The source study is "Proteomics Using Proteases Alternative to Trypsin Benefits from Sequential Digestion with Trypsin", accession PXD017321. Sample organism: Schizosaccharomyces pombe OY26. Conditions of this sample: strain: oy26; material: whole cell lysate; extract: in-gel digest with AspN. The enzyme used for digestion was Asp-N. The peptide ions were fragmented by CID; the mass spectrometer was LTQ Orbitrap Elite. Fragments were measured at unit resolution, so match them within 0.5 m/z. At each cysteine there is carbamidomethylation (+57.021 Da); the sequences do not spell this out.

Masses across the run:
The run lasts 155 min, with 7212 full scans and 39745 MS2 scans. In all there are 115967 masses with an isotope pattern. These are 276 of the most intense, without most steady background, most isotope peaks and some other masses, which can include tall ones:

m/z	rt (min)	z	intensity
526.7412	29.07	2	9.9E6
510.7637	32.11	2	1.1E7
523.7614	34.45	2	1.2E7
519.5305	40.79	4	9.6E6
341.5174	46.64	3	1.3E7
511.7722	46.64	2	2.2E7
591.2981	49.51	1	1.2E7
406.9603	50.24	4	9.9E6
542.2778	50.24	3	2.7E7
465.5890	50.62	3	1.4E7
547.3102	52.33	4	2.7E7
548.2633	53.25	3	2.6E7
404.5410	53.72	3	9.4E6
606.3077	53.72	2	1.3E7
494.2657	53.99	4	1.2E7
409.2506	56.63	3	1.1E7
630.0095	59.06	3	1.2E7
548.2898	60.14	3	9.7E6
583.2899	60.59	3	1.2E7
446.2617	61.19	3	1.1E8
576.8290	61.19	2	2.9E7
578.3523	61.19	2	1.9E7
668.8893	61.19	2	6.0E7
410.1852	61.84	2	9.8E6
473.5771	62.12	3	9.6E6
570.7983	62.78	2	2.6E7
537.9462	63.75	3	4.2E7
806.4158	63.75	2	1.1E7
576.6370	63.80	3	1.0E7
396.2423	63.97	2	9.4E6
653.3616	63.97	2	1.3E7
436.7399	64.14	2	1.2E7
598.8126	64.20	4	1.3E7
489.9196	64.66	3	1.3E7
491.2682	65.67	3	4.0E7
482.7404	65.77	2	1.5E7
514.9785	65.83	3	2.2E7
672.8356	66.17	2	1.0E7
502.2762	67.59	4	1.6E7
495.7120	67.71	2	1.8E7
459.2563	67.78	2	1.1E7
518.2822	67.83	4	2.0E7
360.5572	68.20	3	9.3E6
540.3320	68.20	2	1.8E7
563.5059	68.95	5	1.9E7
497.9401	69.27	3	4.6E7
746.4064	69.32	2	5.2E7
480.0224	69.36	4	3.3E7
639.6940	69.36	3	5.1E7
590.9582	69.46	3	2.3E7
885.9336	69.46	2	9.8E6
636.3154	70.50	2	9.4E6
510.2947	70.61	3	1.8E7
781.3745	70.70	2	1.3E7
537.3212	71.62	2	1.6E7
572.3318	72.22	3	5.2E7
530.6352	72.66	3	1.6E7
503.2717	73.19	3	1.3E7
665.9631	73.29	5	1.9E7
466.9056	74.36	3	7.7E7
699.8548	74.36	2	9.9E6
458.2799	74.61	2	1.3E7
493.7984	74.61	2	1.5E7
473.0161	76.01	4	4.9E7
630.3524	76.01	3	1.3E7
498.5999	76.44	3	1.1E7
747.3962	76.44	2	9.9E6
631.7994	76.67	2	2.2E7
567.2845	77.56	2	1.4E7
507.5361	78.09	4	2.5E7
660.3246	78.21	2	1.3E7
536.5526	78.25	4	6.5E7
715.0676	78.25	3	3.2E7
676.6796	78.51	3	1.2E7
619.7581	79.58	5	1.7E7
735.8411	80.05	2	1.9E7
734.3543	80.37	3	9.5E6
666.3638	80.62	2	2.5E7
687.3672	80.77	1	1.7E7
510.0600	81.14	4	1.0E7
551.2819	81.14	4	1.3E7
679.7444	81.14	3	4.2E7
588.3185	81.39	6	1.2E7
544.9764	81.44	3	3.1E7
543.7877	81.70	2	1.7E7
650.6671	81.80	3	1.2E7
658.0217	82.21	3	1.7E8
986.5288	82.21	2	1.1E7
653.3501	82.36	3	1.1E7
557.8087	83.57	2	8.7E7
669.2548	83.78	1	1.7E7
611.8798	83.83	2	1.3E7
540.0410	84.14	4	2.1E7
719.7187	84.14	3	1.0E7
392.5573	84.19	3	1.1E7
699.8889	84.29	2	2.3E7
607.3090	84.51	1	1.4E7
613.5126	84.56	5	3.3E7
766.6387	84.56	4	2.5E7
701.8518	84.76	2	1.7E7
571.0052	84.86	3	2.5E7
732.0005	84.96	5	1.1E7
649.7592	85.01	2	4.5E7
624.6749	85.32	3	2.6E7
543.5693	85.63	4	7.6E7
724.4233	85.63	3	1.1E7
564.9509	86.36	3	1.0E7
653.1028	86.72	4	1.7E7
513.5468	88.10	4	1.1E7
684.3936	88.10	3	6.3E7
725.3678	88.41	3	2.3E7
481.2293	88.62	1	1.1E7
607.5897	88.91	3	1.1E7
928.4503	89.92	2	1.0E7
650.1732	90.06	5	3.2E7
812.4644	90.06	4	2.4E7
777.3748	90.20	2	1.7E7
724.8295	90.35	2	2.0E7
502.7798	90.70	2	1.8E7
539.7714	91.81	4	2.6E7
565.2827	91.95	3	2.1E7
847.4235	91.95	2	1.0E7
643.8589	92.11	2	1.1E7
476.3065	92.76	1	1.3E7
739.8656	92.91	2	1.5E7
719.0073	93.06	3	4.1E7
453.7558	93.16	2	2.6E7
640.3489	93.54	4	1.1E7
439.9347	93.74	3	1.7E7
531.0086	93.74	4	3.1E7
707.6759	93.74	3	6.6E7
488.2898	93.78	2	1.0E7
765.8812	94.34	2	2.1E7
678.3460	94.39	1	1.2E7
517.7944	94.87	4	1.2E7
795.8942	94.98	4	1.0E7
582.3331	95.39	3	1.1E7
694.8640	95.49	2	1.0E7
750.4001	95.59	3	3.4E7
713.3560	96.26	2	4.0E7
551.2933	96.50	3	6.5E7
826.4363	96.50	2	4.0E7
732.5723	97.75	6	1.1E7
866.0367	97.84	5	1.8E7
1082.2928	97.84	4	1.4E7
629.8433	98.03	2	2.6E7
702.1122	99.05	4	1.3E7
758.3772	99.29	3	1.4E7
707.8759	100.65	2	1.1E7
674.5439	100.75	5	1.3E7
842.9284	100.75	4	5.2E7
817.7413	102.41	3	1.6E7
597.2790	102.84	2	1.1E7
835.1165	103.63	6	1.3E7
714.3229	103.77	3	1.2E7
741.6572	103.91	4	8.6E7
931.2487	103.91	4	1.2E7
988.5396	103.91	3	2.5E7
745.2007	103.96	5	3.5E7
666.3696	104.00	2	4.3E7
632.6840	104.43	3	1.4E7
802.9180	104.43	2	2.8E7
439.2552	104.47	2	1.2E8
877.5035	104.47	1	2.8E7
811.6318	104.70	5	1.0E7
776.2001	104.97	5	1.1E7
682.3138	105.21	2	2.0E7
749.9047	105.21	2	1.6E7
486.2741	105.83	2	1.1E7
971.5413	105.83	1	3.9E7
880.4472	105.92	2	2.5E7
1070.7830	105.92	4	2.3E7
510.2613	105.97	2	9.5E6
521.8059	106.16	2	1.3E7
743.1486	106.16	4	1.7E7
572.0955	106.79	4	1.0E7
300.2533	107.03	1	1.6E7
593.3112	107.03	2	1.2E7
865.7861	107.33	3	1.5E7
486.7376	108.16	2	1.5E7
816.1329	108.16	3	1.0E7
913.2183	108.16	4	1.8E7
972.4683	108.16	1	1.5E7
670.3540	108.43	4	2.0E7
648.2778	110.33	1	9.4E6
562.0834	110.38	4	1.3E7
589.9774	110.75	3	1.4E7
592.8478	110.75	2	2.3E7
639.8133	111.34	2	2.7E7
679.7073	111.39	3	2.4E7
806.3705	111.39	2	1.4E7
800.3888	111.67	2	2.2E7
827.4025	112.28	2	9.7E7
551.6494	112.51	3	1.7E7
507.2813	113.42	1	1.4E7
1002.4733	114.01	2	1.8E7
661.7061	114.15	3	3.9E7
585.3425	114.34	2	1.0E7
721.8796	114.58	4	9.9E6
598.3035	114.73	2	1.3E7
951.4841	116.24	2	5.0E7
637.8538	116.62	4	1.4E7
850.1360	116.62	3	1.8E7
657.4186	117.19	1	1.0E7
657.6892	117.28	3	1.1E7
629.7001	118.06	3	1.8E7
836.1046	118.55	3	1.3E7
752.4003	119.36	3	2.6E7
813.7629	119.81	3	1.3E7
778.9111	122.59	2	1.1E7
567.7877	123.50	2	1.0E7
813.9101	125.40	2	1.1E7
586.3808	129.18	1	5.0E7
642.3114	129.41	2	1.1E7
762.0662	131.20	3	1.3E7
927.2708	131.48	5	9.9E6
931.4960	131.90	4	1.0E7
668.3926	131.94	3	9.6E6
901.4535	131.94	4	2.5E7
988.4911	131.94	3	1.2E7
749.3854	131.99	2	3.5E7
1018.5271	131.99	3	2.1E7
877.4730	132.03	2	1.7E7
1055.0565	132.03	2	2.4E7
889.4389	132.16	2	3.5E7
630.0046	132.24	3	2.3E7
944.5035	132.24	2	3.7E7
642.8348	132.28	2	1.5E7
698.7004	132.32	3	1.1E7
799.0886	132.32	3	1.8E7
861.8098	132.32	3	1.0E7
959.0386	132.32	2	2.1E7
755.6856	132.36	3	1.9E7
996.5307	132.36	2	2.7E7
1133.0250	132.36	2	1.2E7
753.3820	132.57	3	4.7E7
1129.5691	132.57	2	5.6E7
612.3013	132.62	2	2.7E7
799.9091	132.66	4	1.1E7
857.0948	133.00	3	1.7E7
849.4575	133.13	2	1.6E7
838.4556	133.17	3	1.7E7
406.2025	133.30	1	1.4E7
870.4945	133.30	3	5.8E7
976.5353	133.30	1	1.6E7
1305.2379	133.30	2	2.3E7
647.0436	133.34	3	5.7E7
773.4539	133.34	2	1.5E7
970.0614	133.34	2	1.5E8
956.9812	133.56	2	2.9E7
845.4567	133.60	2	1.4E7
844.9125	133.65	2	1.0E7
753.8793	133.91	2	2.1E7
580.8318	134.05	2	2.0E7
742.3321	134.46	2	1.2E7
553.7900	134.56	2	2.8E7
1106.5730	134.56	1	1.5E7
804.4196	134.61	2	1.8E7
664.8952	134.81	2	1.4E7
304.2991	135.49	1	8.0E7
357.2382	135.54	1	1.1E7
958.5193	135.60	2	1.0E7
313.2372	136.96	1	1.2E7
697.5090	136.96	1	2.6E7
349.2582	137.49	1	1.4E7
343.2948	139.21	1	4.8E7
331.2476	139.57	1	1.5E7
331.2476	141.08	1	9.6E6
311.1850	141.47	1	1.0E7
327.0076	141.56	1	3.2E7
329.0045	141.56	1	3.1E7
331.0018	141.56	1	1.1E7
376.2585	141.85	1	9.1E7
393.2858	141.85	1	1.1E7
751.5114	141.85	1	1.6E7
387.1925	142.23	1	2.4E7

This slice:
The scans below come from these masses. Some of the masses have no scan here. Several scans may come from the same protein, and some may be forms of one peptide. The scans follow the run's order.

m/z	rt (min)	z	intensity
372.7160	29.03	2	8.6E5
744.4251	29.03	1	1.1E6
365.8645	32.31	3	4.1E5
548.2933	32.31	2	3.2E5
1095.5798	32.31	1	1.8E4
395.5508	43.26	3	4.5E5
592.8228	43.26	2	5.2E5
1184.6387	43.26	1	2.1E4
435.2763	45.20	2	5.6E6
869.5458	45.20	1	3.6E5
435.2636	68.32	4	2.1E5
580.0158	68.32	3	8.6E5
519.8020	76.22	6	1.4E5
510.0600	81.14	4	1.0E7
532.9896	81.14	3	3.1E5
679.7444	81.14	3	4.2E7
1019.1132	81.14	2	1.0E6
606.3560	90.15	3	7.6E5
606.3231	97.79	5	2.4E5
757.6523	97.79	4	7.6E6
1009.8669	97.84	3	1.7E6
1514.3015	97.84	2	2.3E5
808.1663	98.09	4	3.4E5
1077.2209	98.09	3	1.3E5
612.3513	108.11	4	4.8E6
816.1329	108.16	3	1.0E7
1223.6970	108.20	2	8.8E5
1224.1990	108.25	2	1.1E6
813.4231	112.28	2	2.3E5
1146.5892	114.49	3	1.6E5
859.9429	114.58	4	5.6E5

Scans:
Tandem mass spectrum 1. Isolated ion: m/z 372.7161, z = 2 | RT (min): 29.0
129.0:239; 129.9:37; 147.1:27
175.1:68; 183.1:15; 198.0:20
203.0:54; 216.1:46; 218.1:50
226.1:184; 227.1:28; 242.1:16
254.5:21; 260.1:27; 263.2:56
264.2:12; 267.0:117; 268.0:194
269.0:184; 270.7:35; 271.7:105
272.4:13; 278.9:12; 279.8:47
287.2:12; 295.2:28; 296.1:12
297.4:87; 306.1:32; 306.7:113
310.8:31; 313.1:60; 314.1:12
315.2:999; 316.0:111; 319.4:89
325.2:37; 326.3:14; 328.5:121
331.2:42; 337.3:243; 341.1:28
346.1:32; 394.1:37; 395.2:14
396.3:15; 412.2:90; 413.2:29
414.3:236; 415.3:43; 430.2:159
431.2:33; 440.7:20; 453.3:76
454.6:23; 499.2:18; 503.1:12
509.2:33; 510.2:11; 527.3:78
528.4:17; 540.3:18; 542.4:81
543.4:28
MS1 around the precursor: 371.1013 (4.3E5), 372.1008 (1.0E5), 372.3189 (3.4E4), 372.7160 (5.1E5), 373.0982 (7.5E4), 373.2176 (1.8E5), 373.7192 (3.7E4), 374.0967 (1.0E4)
First choice: DSKVPKA
Certainty: high, 99%
Competing matches: none
Source protein: Ribosome-associated molecular chaperone sks2 (sks2, Q10284)
Explained peaks:
175.1,a2
203.0,b2
218.1,y2
271.7,y5(2+)
313.1,b3-H2O
315.2,y3
331.2,b3
412.2,b4-H2O
414.3,y4
415.3,y4 iso1
430.2,b4
431.2,b4 iso1
509.2,b5-H2O
527.3,b5
528.4,b5 iso1
542.4,y5
543.4,y5 iso1

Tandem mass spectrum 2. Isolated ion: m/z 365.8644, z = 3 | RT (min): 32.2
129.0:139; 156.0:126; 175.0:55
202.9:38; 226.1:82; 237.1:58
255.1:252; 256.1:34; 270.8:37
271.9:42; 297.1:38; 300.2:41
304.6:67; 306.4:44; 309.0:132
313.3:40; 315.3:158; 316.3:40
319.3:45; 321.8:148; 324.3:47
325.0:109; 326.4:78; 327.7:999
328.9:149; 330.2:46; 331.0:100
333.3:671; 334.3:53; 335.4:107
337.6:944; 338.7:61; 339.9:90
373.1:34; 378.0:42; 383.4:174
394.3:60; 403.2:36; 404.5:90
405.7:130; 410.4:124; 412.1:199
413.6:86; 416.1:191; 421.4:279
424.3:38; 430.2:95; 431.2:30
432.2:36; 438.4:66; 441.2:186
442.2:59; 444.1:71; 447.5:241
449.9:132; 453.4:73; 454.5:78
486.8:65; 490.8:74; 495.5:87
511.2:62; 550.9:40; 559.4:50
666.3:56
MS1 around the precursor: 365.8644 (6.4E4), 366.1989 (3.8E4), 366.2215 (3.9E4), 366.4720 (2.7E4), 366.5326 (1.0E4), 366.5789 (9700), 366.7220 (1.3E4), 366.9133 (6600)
Against scan 1, this peptide measures about 351.15 Da heavier. Recurring here: that scan's b2 and b4. Moved by the same mass, divided by the ion's charge: that scan's y3 to 666.3 (y6 here), y5(2+) to 447.5 (y8(2+) here).
First choice: DSKVPKADVH
Certainty: high, 99%
Competing matches: none
Source protein: Ribosome-associated molecular chaperone sks2 (sks2, Q10284)
Explained peaks:
156.0,y1
175.0,a2
202.9,b2
255.1,y2
327.7,y9(3+)
333.3,y6(2+)
383.4,y7(2+)
412.1,b4-H2O or b8-H2O(2+)
421.4,b8(2+)
430.2,b4
431.2,b4 iso1
441.2,y4
442.2,y4 iso1
447.5,y8(2+)
490.8,y9(2+)
666.3,y6

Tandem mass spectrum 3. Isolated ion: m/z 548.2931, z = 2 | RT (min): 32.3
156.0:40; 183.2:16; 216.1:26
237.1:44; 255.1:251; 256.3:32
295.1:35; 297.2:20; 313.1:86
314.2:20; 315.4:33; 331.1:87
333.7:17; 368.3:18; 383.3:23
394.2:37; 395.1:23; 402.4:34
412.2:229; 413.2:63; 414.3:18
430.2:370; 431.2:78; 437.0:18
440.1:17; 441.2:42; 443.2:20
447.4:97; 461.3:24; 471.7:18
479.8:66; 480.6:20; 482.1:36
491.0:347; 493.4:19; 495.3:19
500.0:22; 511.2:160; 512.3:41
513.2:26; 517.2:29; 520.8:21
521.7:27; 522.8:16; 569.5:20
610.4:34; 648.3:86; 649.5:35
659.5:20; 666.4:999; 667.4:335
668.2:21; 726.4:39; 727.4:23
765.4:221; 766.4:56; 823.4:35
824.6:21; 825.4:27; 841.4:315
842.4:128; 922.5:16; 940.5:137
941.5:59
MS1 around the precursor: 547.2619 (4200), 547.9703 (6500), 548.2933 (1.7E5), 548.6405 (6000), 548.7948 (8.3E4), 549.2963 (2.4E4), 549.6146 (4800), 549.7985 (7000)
Same neutral mass as scan 2, at another charge and at about the same time. The peaks in common include scan 2's b4, y1, y2, y4, y6, y7(2+), y8(2+) and y9(2+).
First choice: DSKVPKADVH
Certainty: high, 99%
Competing matches: none
Source protein: Ribosome-associated molecular chaperone sks2 (sks2, Q10284)
Explained peaks:
156.0,y1
237.1,y2-H2O
255.1,y2
313.1,b3-H2O
331.1,b3
383.3,y7(2+)
412.2,b4-H2O
430.2,b4
431.2,b4 iso1
441.2,y4
447.4,y8(2+)
491.0,y9(2+)
648.3,y6-H2O
649.5,y6-H2O iso1
666.4,y6
667.4,y6 iso1
726.4,b7
727.4,b7 iso1
765.4,y7
766.4,y7 iso1
823.4,b8-H2O
824.6,b8-H2O iso1
841.4,b8
842.4,b8 iso1
922.5,b9-H2O
940.5,b9
941.5,b9 iso1

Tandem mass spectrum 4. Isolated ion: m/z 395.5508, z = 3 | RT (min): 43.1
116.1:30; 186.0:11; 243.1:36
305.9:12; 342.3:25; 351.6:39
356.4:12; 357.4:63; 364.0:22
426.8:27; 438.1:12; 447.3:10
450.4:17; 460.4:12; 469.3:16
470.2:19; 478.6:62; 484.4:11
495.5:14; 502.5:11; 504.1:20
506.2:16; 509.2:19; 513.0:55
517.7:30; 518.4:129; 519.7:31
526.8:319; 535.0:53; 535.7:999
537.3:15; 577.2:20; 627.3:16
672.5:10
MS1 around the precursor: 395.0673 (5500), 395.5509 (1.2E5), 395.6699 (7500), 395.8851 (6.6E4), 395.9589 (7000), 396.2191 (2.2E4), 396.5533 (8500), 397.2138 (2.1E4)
First choice: DGRALNKSINP
Certainty: fairly high, 90%
Competing matches: none
Source protein: Ribosome-associated molecular chaperone sks2 (sks2, Q10284)
Explained peaks:
116.1,y1
478.6,b9(2+)
535.7,y10(2+) or b10(2+)

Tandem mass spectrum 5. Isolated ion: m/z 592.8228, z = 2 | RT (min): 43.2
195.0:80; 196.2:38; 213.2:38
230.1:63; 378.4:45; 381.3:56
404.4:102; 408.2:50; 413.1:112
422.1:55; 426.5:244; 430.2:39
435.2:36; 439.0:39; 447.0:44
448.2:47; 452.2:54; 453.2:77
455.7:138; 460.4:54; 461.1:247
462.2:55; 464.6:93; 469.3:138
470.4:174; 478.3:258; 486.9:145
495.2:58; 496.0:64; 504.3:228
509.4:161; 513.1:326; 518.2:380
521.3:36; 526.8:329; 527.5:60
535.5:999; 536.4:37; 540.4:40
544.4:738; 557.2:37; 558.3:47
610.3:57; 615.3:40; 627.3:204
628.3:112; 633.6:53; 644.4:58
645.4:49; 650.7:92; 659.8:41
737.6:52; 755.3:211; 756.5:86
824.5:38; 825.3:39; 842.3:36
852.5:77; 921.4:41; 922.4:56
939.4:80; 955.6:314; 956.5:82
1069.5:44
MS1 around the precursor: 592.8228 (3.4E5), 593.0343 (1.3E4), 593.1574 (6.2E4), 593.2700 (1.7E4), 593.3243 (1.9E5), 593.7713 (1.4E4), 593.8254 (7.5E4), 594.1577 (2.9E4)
First choice: DGRALNKSINP
Certainty: high, 99%
Competing matches: none
Source protein: Ribosome-associated molecular chaperone sks2 (sks2, Q10284)
Explained peaks:
230.1,y2
430.2,y4
478.3,b9(2+)
495.2,b5-H2O
513.1,b5
535.5,y10(2+) or b10(2+)
540.4,y5-H2O
558.3,y5
610.3,b6-NH3
627.3,b6
755.3,b7
824.5,b8-H2O
825.3,b8-NH3
842.3,b8
955.6,b9
956.5,b9 iso1

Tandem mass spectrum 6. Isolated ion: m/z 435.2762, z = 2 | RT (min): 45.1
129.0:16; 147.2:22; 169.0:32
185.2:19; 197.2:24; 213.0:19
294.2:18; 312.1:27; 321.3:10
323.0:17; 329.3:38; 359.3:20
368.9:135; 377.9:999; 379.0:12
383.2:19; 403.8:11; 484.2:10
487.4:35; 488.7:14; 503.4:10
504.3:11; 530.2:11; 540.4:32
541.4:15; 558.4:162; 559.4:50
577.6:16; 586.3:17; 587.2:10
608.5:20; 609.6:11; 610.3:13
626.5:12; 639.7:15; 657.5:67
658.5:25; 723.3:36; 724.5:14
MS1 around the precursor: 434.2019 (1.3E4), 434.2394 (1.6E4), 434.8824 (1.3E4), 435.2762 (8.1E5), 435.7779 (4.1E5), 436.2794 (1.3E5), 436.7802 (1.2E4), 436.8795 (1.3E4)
First choice: DPVAKVLK
Certainty: high, 99%
Competing matches: none
Source protein: Ribosome-associated molecular chaperone sks2 (sks2, Q10284)
Explained peaks:
147.2,y1
312.1,b3
329.3,y6(2+)
359.3,y3
368.9,y7-H2O(2+)
377.9,y7(2+)
487.4,y4
540.4,y5-H2O
558.4,y5
559.4,y5 iso1
657.5,y6
658.5,y6 iso1
723.3,b7

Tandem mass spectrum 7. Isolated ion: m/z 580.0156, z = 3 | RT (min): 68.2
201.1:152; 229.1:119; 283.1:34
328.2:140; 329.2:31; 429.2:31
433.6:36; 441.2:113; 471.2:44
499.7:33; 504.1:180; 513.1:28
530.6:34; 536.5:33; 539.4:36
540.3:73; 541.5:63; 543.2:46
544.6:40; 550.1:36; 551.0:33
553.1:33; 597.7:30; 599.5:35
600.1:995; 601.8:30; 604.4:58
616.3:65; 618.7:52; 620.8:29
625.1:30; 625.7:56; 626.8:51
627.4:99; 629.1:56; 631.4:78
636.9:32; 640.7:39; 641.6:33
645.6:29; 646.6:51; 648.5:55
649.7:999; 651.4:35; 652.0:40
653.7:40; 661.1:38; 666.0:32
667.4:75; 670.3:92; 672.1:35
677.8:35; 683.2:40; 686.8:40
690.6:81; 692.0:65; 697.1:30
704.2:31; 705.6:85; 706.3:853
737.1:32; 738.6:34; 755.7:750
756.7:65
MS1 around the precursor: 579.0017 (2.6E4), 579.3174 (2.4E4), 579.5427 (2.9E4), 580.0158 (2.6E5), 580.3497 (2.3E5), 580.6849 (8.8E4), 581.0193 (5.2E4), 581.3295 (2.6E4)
First choice: DIVLVGGSTRIPKVQR
Certainty: high, 99%
Competing matches: none
Source protein: Ribosome-associated molecular chaperone sks2 (sks2, Q10284)
Explained peaks:
201.1,a2
229.1,b2
328.2,b3
441.2,b4
504.1,y14(3+)
540.3,b5
600.1,y11(2+)
627.4,y5
649.7,y12(2+)
706.3,y13(2+)
755.7,y14(2+)

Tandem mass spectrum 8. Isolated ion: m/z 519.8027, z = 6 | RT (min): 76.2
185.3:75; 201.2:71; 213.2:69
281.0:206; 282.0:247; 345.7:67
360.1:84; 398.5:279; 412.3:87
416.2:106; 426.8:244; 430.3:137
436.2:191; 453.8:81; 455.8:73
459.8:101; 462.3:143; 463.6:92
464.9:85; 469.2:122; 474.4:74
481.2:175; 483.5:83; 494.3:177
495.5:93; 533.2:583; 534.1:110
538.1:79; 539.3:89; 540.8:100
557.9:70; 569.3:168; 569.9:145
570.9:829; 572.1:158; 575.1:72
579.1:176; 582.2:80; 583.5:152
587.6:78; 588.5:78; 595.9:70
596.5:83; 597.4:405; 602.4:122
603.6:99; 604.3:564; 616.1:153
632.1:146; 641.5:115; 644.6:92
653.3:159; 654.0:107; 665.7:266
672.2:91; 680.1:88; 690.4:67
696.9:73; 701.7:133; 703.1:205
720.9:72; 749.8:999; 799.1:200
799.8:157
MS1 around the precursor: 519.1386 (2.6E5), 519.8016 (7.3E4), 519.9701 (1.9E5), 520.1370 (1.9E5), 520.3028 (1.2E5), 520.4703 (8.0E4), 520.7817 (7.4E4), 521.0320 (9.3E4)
First choice: DSKVPKADVHDIVLVGGSTRIPKVQRLVS
Certainty: high, 99%
Competing matches: none
Source protein: Ribosome-associated molecular chaperone sks2 (sks2, Q10284)
Explained peaks:
430.3,b4
474.4,y4
533.2,y15(3+)
539.3,b10(2+)
570.9,y16(3+)
602.4,y5
653.3,b12(2+)
703.1,b13(2+)
720.9,y13(2+)
749.8,y14(2+)
799.1,y15(2+)

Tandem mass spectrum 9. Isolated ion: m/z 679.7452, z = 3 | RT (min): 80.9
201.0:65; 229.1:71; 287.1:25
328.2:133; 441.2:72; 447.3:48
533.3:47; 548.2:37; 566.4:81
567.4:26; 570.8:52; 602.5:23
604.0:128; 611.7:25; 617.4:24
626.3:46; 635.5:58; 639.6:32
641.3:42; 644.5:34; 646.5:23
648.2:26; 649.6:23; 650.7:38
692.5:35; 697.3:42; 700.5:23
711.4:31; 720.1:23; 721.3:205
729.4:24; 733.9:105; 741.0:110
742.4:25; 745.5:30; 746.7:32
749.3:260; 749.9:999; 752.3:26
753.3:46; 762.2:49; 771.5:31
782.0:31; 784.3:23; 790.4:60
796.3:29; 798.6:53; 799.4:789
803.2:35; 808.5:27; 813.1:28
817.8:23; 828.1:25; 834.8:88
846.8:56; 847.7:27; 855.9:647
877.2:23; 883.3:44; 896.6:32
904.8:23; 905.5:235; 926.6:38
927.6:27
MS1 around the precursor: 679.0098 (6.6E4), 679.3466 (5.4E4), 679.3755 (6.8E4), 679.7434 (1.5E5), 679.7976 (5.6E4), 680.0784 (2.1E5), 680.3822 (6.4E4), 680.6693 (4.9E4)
Against scan 7, the neutral mass is about 299.19 Da heavier. Shared peaks include that scan's b2, b3 and b4. Shifted by that mass, divided by the ion's charge: scan 7's y5 to 926.6 (y8 here), y11(2+) to 749.9 (y14(2+) here), y12(2+) to 799.4 (y15(2+) here), y13(2+) to 855.9 (y16(2+) here), y14(2+) to 905.5 (y17(2+) here).
First choice: DIVLVGGSTRIPKVQRLVS
Certainty: high, 99%
Competing matches: none
Source protein: Ribosome-associated molecular chaperone sks2 (sks2, Q10284)
Explained peaks:
201.0,a2
229.1,b2
328.2,b3
441.2,b4
604.0,y17(3+)
692.5,y12(2+)
721.3,y13(2+)
749.9,y14(2+)
799.4,y15(2+)
855.9,y16(2+)
905.5,y17(2+)
926.6,y8
927.6,y8 iso1

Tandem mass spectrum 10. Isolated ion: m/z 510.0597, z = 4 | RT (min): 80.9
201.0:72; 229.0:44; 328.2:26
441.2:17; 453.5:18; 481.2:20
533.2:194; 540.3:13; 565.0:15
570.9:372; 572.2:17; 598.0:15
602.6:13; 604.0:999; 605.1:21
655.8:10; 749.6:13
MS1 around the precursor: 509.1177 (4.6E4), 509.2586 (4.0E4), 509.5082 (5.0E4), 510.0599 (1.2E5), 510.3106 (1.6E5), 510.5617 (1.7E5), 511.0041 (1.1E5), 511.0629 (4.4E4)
Same neutral mass as scan 9, at another charge and at about the same time. Shared peaks include that scan's b2, b3, b4 and y17(3+).
First choice: DIVLVGGSTRIPKVQRLVS
Certainty: fairly high, 90%
Competing matches: none
Source protein: Ribosome-associated molecular chaperone sks2 (sks2, Q10284)
Explained peaks:
201.0,a2
229.0,b2
328.2,b3
441.2,b4
481.2,y13(3+)
533.2,y15(3+)
540.3,b5
570.9,y16(3+)
604.0,y17(3+)

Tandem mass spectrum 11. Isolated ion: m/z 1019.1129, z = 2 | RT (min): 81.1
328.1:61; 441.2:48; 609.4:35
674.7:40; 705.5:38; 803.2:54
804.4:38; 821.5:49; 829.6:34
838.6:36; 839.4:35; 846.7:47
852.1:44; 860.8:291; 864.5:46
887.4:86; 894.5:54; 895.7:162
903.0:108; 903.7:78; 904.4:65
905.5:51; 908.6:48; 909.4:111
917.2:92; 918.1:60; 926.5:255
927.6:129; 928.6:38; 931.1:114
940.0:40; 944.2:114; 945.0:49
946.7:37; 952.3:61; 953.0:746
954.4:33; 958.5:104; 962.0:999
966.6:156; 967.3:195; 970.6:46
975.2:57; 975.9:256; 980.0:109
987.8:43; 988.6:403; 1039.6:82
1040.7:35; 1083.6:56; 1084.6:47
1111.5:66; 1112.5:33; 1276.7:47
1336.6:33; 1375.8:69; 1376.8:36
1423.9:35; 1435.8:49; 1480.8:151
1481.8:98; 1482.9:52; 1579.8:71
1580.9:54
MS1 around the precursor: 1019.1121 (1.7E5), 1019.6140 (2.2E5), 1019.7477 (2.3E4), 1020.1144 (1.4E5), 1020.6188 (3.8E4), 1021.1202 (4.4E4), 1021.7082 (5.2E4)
The same neutral mass as scan 9, at another charge and at about the same time. Shared peaks include that scan's b3, b4 and y8.
First choice: DIVLVGGSTRIPKVQRLVS
Certainty: high, 99%
Competing matches: none
Source protein: Ribosome-associated molecular chaperone sks2 (sks2, Q10284)
Explained peaks:
328.1,b3
441.2,b4
829.6,y7
860.8,b16(2+)
908.6,y8-H2O
909.4,y8-NH3
917.2,b17(2+)
926.5,y8
927.6,y8 iso1
953.0,y18-H2O(2+)
962.0,y18(2+)
966.6,b18(2+)
970.6,a10
1039.6,y9
1040.7,y9 iso1
1083.6,a11
1111.5,b11
1112.5,b11 iso1
1336.6,b13
1435.8,b14
1480.8,y14-NH3
1481.8,y14-NH3 iso1
1579.8,y15-NH3
1580.9,y15-NH3 iso1

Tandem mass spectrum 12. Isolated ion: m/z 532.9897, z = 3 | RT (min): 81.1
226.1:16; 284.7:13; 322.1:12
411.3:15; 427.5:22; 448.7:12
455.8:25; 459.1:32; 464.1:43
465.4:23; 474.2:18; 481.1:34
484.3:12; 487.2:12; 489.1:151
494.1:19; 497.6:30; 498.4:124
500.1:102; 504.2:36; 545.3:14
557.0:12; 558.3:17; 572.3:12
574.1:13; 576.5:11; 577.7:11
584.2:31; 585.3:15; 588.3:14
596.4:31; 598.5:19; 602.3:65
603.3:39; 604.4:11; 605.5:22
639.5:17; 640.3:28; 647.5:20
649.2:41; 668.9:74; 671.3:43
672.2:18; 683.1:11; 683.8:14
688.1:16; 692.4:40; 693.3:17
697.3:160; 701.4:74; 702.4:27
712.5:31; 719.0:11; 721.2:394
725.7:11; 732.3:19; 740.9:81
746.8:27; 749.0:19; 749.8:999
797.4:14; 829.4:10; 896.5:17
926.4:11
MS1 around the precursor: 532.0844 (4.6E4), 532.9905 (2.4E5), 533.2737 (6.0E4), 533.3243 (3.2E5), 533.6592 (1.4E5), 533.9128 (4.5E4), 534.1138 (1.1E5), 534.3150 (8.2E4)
Compared with scan 9, this peptide measures about 440.27 Da lighter. The two peak together, so the shorter may have broken off the longer in the ion source. Shared peaks include scan 9's y12(2+), y13(2+) and y14(2+).
First choice: VGGSTRIPKVQRLVS
Certainty: high, 99%
Competing matches: none
Source protein: Ribosome-associated molecular chaperone sks2 (sks2, Q10284)
Explained peaks:
464.1,y8(2+)
481.1,y13(3+)
489.1,b10-H2O(2+)
498.4,b10(2+)
500.1,y14(3+)
602.3,y5
671.3,b7
672.2,b7 iso1
692.4,y12(2+)
697.3,b13(2+)
701.4,y6
702.4,y6 iso1
721.2,y13(2+)
740.9,y14-NH3(2+) or y14-H2O(2+)
749.8,y14(2+)

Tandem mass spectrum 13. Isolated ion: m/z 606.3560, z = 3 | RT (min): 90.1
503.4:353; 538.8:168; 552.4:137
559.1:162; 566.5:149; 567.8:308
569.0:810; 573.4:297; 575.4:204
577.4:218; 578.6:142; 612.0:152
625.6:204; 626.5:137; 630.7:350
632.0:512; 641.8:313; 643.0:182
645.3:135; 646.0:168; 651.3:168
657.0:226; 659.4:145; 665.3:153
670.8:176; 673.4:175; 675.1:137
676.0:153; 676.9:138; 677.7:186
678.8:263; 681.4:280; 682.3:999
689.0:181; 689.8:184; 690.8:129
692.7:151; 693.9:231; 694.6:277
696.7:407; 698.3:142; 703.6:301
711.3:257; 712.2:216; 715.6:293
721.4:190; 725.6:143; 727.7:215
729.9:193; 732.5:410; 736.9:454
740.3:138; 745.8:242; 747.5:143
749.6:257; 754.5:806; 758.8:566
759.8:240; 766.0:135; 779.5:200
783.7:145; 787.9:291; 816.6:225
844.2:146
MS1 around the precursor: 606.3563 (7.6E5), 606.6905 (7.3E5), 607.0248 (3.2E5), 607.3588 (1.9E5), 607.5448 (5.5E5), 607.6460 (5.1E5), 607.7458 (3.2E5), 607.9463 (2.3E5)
First choice: NATTFKATIDPVAKVLK
Certainty: high, 99%
Competing matches: none
Source protein: Ribosome-associated molecular chaperone sks2 (sks2, Q10284)
Explained peaks:
630.7,b12(2+)
641.8,y12(2+)
715.6,y13(2+)
729.9,b14(2+)
754.5,y7
766.0,y14(2+)
779.5,b15(2+)
816.6,y15(2+)

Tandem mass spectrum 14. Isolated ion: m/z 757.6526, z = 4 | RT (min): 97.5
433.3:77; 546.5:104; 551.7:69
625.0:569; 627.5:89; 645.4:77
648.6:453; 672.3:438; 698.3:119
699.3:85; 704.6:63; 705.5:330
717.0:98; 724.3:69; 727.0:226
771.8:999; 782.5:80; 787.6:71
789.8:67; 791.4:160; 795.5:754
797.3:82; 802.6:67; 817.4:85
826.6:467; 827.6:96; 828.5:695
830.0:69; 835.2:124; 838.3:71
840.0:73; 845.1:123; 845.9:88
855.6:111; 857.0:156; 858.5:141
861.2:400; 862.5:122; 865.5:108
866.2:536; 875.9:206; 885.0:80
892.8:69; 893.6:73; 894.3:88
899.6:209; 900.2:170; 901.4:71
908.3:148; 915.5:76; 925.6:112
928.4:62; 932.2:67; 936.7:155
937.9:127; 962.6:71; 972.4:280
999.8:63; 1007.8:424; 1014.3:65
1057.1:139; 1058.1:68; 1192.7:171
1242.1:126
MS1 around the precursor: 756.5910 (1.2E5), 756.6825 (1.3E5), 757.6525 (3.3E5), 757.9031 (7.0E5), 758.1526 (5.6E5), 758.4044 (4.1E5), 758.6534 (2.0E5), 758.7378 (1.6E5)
First choice: DGRALNKSINPDEAVAYGAAVQAAVLTNKA
Certainty: high, 99%
Competing matches: none
Source protein: Ribosome-associated molecular chaperone sks2 (sks2, Q10284)
Explained peaks:
433.3,y4
546.5,y5
625.0,b18(3+)
627.5,b6 or y6-H2O
645.4,y6
648.6,b19(3+)
672.3,b20(3+)
698.3,y7-H2O
724.3,y15(2+)
771.8,b23(3+)
787.6,y8
791.4,b15(2+)
817.4,b16-H2O(2+)
826.6,b16(2+)
828.5,b25(3+)
866.2,b26(3+)
908.3,b17(2+)
915.5,y9
936.7,b18(2+)
972.4,b19(2+)
1007.8,b20(2+)
1057.1,b21(2+)
1242.1,b25(2+)

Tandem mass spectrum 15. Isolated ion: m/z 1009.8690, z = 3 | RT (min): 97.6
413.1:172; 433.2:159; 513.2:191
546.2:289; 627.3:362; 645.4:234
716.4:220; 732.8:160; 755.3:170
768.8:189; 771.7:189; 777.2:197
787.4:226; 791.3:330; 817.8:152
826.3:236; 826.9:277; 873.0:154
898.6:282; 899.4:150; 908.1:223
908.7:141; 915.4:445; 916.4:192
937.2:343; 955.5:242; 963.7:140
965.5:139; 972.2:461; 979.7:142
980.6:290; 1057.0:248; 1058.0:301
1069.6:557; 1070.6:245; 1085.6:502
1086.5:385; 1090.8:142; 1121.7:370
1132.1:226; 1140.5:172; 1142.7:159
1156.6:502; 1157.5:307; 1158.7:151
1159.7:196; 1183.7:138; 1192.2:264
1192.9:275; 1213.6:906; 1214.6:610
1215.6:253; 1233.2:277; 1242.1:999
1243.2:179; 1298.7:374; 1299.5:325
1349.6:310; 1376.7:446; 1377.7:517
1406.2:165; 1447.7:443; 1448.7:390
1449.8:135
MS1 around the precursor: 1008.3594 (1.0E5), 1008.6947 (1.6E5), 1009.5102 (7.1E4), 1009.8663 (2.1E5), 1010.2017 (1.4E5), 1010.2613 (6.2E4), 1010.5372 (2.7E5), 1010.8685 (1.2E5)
Same neutral mass as scan 14, at another charge and at about the same time. Shared peaks include that scan's b19(2+), b21(2+), b25(2+), y4, y5, y6, y8 and y9.
First choice: DGRALNKSINPDEAVAYGAAVQAAVLTNKA
Certainty: high, 99%
Competing matches: none
Source protein: Ribosome-associated molecular chaperone sks2 (sks2, Q10284)
Explained peaks:
433.2,y4
513.2,b5
546.2,y5
627.3,b6
645.4,y6
716.4,y7
755.3,b7
787.4,y8
791.3,b15(2+)
817.8,b16-NH3(2+) or b16-H2O(2+)
826.9,b16(2+)
908.1,b17(2+)
915.4,y9
916.4,y9 iso1
955.5,b9
972.2,b19(2+)
1057.0,b21(2+)
1069.6,b10
1070.6,b10 iso1
1085.6,y11
1086.5,y11 iso1
1156.6,y12
1157.5,y12 iso1
1192.2,b24(2+) or y24-H2O(2+)
1213.6,y13
1214.6,y13 iso1
1242.1,b25(2+)
1376.7,y14
1406.2,b28(2+)
1447.7,y15
1448.7,y15 iso1

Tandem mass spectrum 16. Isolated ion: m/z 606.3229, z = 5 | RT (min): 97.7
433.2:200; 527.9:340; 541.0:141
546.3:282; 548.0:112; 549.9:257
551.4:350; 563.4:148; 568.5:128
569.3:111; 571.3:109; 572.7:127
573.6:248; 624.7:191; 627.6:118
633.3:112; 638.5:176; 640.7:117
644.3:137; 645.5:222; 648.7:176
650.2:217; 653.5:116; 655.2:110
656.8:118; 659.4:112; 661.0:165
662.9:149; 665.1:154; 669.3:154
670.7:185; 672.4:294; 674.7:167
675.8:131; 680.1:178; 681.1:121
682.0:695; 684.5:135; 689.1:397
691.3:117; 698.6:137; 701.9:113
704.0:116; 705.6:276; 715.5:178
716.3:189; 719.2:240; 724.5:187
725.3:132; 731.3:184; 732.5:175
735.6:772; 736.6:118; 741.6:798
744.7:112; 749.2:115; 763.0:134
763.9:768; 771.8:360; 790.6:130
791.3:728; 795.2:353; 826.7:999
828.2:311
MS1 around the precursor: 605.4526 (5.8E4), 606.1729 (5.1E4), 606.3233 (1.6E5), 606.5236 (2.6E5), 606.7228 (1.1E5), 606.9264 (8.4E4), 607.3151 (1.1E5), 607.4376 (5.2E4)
Same neutral mass as scan 14, in a different charge state and at about the same time. Shared peaks include that scan's b15(2+), b16(2+), b25(3+), y4, y5 and y15(2+).
First choice: DGRALNKSINPDEAVAYGAAVQAAVLTNKA
Certainty: fairly high, 90%
Competing matches: none
Source protein: Ribosome-associated molecular chaperone sks2 (sks2, Q10284)
Explained peaks:
433.2,y4
527.9,b15(3+)
546.3,y5
551.4,b16(3+)
689.1,y14(2+)
716.3,y7
724.5,y15(2+)
741.6,b14(2+)
791.3,b15(2+)
826.7,b16(2+)
828.2,b25(3+)

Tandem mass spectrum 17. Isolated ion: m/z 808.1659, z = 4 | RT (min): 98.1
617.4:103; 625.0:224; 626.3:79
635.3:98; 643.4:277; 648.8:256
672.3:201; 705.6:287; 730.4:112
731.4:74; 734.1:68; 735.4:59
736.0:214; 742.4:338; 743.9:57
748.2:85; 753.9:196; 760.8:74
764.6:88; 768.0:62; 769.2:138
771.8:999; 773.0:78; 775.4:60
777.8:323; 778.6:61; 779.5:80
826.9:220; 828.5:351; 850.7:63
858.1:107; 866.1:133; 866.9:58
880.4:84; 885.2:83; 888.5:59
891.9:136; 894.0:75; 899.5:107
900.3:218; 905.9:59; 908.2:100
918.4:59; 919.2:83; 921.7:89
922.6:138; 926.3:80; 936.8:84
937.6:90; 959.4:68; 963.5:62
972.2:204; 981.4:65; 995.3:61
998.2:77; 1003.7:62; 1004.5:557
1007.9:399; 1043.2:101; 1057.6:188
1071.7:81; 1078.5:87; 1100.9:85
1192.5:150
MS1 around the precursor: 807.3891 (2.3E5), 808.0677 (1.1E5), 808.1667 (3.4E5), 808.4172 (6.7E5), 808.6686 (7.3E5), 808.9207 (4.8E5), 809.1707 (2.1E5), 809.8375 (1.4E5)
Relative to scan 15, the neutral mass is about 202.05 Da heavier. Shared peaks include that scan's b17(2+) and b19(2+). Moved by the same mass: that scan's y4 to 635.3 (y6 here), y7 to 918.4 (y9 here).
First choice: DGRALNKSINPDEAVAYGAAVQAAVLTNKADS
Certainty: fairly high, 90%
Competing matches: none
Source protein: Ribosome-associated molecular chaperone sks2 (sks2, Q10284)
Explained peaks:
635.3,y6
730.4,y7-H2O
771.8,b23(3+)
828.5,b25(3+)
866.1,b26(3+) or y18-H2O(2+)
908.2,b17(2+)
918.4,y9
936.8,b18(2+)
937.6,b28(3+) or b9-H2O
972.2,b19(2+)
1007.9,b20(2+)
1192.5,b24(2+)

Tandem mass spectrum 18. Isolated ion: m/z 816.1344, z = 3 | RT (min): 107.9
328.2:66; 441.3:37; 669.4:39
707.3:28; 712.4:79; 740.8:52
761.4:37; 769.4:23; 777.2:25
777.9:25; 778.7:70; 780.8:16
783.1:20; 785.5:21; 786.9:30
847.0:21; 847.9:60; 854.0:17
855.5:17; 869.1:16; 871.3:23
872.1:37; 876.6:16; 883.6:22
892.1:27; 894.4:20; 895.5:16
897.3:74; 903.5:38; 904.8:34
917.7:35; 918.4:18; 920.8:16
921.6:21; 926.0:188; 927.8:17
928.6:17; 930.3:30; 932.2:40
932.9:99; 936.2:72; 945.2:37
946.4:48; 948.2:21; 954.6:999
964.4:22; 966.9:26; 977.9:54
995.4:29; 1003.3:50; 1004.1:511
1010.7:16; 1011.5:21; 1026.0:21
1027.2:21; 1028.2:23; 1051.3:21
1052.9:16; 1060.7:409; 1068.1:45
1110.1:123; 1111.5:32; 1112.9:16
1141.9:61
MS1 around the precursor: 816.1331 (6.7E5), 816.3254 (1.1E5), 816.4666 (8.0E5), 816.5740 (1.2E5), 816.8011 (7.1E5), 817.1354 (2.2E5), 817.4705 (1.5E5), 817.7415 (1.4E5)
Compared with scan 9, the neutral mass is about 409.17 Da heavier. Shared peaks include scan 9's b3 and b4. Moved by the same mass, divided by the ion's charge: scan 9's y17(2+) to 1110.1 (y20(2+) here).
First choice: DIVLVGGSTRIPKVQRLVSDFF
Certainty: fairly high, 90%
Competing matches: none
Source protein: Ribosome-associated molecular chaperone sks2 (sks2, Q10284)
Explained peaks:
328.2,b3
441.3,b4
883.6,y7
1011.5,y8
1110.1,y20(2+)

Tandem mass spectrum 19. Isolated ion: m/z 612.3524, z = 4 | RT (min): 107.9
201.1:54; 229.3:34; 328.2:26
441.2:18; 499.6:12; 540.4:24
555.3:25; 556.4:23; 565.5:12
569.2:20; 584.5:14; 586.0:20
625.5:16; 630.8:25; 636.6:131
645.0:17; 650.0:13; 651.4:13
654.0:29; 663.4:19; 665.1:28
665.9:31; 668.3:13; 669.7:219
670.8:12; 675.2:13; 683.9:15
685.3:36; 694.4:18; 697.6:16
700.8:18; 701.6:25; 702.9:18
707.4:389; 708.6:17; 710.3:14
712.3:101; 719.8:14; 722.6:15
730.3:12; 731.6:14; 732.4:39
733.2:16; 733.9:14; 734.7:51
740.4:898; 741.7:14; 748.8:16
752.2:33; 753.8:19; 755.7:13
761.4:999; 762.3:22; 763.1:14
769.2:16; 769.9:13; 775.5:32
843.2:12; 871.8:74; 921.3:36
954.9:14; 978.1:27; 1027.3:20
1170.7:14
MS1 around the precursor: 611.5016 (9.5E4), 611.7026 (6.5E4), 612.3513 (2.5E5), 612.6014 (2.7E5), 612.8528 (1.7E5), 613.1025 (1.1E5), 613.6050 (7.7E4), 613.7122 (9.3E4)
Against scan 9, the neutral mass is about 409.17 Da heavier. Recurring here: that scan's b2 and b3. Shifted by that mass, divided by the ion's charge: scan 9's y17(3+) to 740.4 (y20(3+) here).
First choice: DIVLVGGSTRIPKVQRLVSDFF
Certainty: high, 98%
Competing matches: none
Source protein: Ribosome-associated molecular chaperone sks2 (sks2, Q10284)
Explained peaks:
201.1,a2
229.3,b2
328.2,b3
540.4,b5
636.6,y17(3+) or b7-H2O
707.4,y19(3+)
712.3,b20(3+)
740.4,y20(3+)
761.4,b21(3+)

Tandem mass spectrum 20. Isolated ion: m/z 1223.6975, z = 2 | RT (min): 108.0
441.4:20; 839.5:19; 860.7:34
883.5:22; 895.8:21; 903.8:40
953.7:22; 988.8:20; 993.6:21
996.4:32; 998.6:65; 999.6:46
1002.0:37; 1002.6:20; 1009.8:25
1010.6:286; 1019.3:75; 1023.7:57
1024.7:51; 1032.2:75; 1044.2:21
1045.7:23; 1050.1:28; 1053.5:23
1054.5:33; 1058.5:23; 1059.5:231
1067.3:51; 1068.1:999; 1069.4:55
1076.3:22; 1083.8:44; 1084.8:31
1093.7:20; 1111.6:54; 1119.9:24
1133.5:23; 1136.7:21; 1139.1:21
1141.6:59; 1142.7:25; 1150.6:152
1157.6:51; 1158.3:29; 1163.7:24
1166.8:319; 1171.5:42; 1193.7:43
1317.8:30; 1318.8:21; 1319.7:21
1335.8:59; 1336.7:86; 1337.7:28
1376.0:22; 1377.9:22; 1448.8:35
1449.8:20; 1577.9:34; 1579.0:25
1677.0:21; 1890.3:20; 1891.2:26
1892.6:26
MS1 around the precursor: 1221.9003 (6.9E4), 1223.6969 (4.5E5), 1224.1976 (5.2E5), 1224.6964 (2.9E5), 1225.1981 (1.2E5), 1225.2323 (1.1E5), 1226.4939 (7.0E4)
Against scan 11, the neutral mass is about 409.17 Da heavier. The peaks in common include that scan's b4, b11 and b13. Shifted by that mass: scan 11's y8 to 1335.8 (y11 here), y9 to 1448.8 (y12 here).
First choice: DIVLVGGSTRIPKVQRLVSDFF
Certainty: fairly high, 90%
Competing matches: none
Source protein: Ribosome-associated molecular chaperone sks2 (sks2, Q10284)
Explained peaks:
441.4,b4
883.5,y7
993.6,y8-H2O
998.6,b10
999.6,b10 iso1
1068.1,b20(2+)
1111.6,b11
1317.8,y11-H2O
1319.7,b13-NH3
1335.8,y11
1336.7,b13
1337.7,b13 iso1
1448.8,y12
1449.8,y12 iso1

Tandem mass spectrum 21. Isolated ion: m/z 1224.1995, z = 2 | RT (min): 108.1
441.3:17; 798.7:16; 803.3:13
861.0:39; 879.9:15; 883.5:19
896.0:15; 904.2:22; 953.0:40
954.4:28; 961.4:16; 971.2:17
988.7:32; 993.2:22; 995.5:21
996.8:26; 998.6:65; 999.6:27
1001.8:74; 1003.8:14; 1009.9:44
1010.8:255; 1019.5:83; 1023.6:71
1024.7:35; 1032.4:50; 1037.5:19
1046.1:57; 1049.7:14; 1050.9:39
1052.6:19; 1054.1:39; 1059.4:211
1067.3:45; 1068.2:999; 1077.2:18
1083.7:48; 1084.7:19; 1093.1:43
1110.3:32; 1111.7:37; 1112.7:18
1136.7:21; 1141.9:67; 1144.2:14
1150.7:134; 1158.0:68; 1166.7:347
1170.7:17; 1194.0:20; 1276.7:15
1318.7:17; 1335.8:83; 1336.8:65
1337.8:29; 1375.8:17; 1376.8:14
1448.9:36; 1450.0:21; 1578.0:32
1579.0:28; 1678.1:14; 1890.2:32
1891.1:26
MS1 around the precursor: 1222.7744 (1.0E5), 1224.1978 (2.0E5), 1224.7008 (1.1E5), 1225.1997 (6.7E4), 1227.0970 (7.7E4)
First choice: DIVLVGGSTRIPKVQRLVSDFF selected as M+1
Certainty: low, 55%
Competing matches: DIVLVGGSTRIPKVQ[Deamidated]RLVSDFF - very low, 35%
Source protein: Ribosome-associated molecular chaperone sks2 (sks2, Q10284)
Explained peaks (top candidate):
441.3,b4
883.5,y7
998.6,b10
999.6,b10 iso1
1083.7,a11
1111.7,b11
1112.7,b11 iso1
1335.8,y11
1336.8,b13
1337.8,b13 iso1
1448.9,y12
1450.0,y12 iso1
1890.2,y17-NH3
1891.1,y17-NH3 iso1

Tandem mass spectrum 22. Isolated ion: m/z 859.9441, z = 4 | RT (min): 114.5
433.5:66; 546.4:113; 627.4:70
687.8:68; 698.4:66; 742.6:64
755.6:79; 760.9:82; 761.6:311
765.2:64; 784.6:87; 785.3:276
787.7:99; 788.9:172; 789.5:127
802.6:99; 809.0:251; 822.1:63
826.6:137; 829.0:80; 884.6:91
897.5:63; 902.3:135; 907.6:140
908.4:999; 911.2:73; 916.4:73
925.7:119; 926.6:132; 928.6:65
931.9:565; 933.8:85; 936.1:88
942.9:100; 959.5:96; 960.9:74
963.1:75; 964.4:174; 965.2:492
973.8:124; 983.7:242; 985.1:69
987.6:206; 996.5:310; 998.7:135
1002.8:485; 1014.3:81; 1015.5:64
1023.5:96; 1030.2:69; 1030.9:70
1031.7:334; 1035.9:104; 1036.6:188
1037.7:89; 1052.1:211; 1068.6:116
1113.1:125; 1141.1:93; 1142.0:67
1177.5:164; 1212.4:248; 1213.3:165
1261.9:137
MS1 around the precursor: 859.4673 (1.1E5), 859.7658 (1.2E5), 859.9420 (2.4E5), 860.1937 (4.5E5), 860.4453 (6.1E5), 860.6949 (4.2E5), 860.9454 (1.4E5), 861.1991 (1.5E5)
Against scan 14, this peptide measures about 409.17 Da heavier. Shifted by that mass, divided by the ion's charge: that scan's b16(2+) to 1030.9 (b19(2+) here), b18(2+) to 1141.1 (b21(2+) here), b18(3+) to 760.9 (b21(3+) here), b19(3+) to 784.6 (b22(3+) here), b25(3+) to 964.4 (b28(3+) here).
First choice: DFFDGRALNKSINPDEAVAYGAAVQAAVLTNKA
Certainty: fairly high, 90%
Competing matches: none
Source protein: Ribosome-associated molecular chaperone sks2 (sks2, Q10284)
Explained peaks:
760.9,b21(3+)
784.6,b22(3+)
809.0,b7
931.9,y19(2+)
964.4,b28(3+)
1014.3,y10
1030.9,b19(2+)
1141.1,b21(2+)

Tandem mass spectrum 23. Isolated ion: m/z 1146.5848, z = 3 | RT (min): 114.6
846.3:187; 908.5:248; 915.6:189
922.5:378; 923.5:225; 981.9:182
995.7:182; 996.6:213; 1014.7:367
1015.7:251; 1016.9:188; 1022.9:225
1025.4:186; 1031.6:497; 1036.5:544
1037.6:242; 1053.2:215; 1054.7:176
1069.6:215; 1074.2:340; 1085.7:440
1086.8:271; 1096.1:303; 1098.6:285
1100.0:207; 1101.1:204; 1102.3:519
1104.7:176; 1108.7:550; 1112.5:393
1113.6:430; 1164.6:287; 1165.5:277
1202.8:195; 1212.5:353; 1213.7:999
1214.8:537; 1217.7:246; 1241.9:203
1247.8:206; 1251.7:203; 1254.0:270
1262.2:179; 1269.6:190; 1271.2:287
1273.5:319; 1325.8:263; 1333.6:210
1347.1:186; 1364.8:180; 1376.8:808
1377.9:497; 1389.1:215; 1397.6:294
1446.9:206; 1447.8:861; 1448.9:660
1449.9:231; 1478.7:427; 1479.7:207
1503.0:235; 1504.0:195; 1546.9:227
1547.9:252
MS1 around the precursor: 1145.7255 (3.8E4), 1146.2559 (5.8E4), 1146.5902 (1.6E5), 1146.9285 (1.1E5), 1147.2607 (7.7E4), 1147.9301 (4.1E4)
Relative to scan 15, this peptide measures about 410.15 Da heavier. Recurring here: that scan's y9, y11, y13, y14 and y15. Moved by the same mass, divided by the ion's charge: scan 15's b16(2+) to 1031.6 (b19(2+) here), b21(2+) to 1262.2 (b24(2+) here), b25(2+) to 1446.9 (b28(2+) here).
First choice: DFFDGRALNKSIN[Deamidated]PDEAVAYGAAVQAAVLTNKA
Certainty: medium, 75%
Competing matches: DFFDGRALN[Deamidated]KSINPDEAVAYGAAVQAAVLTNKA - very low, 10%
Source protein: Ribosome-associated molecular chaperone sks2 (sks2, Q10284)
Explained peaks (top candidate):
915.6,y9
922.5,b8
923.5,b8 iso1
1014.7,y10
1015.7,y10 iso1
1031.6,b19(2+)
1036.5,b9
1085.7,y11
1086.8,y11 iso1
1164.6,b10
1212.5,b23(2+)
1213.7,y13
1214.8,y13 iso1
1251.7,b11
1262.2,b24(2+)
1364.8,b12
1376.8,y14
1377.9,y14 iso1
1446.9,b28(2+)
1447.8,y15
1448.9,y15 iso1
1546.9,y16
1547.9,y16 iso1

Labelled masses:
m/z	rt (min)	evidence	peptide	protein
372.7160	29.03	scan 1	DSKVPKA	sks2
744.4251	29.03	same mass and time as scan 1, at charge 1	DSKVPKA	sks2
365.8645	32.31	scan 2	DSKVPKADVH	sks2
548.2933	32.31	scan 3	DSKVPKADVH	sks2
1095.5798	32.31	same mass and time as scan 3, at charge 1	DSKVPKADVH	sks2
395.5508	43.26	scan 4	DGRALNKSINP	sks2
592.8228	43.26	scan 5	DGRALNKSINP	sks2
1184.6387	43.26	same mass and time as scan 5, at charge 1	DGRALNKSINP	sks2
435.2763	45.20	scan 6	DPVAKVLK	sks2
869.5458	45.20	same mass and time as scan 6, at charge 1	DPVAKVLK	sks2
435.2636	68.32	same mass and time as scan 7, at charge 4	DIVLVGGSTRIPKVQR	sks2
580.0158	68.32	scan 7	DIVLVGGSTRIPKVQR	sks2
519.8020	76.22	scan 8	DSKVPKADVHDIVLVGGSTRIPKVQRLVS	sks2
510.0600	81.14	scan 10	DIVLVGGSTRIPKVQRLVS	sks2
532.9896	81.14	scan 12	VGGSTRIPKVQRLVS	sks2
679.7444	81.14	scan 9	DIVLVGGSTRIPKVQRLVS	sks2
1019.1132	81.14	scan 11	DIVLVGGSTRIPKVQRLVS	sks2
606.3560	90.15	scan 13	NATTFKATIDPVAKVLK	sks2
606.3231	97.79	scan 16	DGRALNKSINPDEAVAYGAAVQAAVLTNKA	sks2
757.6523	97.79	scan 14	DGRALNKSINPDEAVAYGAAVQAAVLTNKA	sks2
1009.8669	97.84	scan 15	DGRALNKSINPDEAVAYGAAVQAAVLTNKA	sks2
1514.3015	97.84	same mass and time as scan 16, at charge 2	DGRALNKSINPDEAVAYGAAVQAAVLTNKA	sks2
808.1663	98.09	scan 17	DGRALNKSINPDEAVAYGAAVQAAVLTNKADS	sks2
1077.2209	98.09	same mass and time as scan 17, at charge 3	DGRALNKSINPDEAVAYGAAVQAAVLTNKADS	sks2
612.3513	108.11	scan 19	DIVLVGGSTRIPKVQRLVSDFF	sks2
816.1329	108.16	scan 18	DIVLVGGSTRIPKVQRLVSDFF	sks2
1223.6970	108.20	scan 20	DIVLVGGSTRIPKVQRLVSDFF	sks2
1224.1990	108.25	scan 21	DIVLVGGSTRIPKVQRLVSDFF selected as M+1 (uncertain)	sks2
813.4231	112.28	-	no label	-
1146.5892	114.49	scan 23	DFFDGRALNKSIN[Deamidated]PDEAVAYGAAVQAAVLTNKA (site uncertain)	sks2
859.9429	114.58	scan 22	DFFDGRALNKSINPDEAVAYGAAVQAAVLTNKA	sks2

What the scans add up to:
- Scans 1, 2, 3, 4, 5, 6, 7, 8, 9, 10, 11, 12, 13, 14, 15, 16, 17, 18, 19, 20, 21, 22 and 23: 13 peptides of Ribosome-associated molecular chaperone sks2 (sks2, Q10284). These scans cover residues 308-388 of its 613 residues.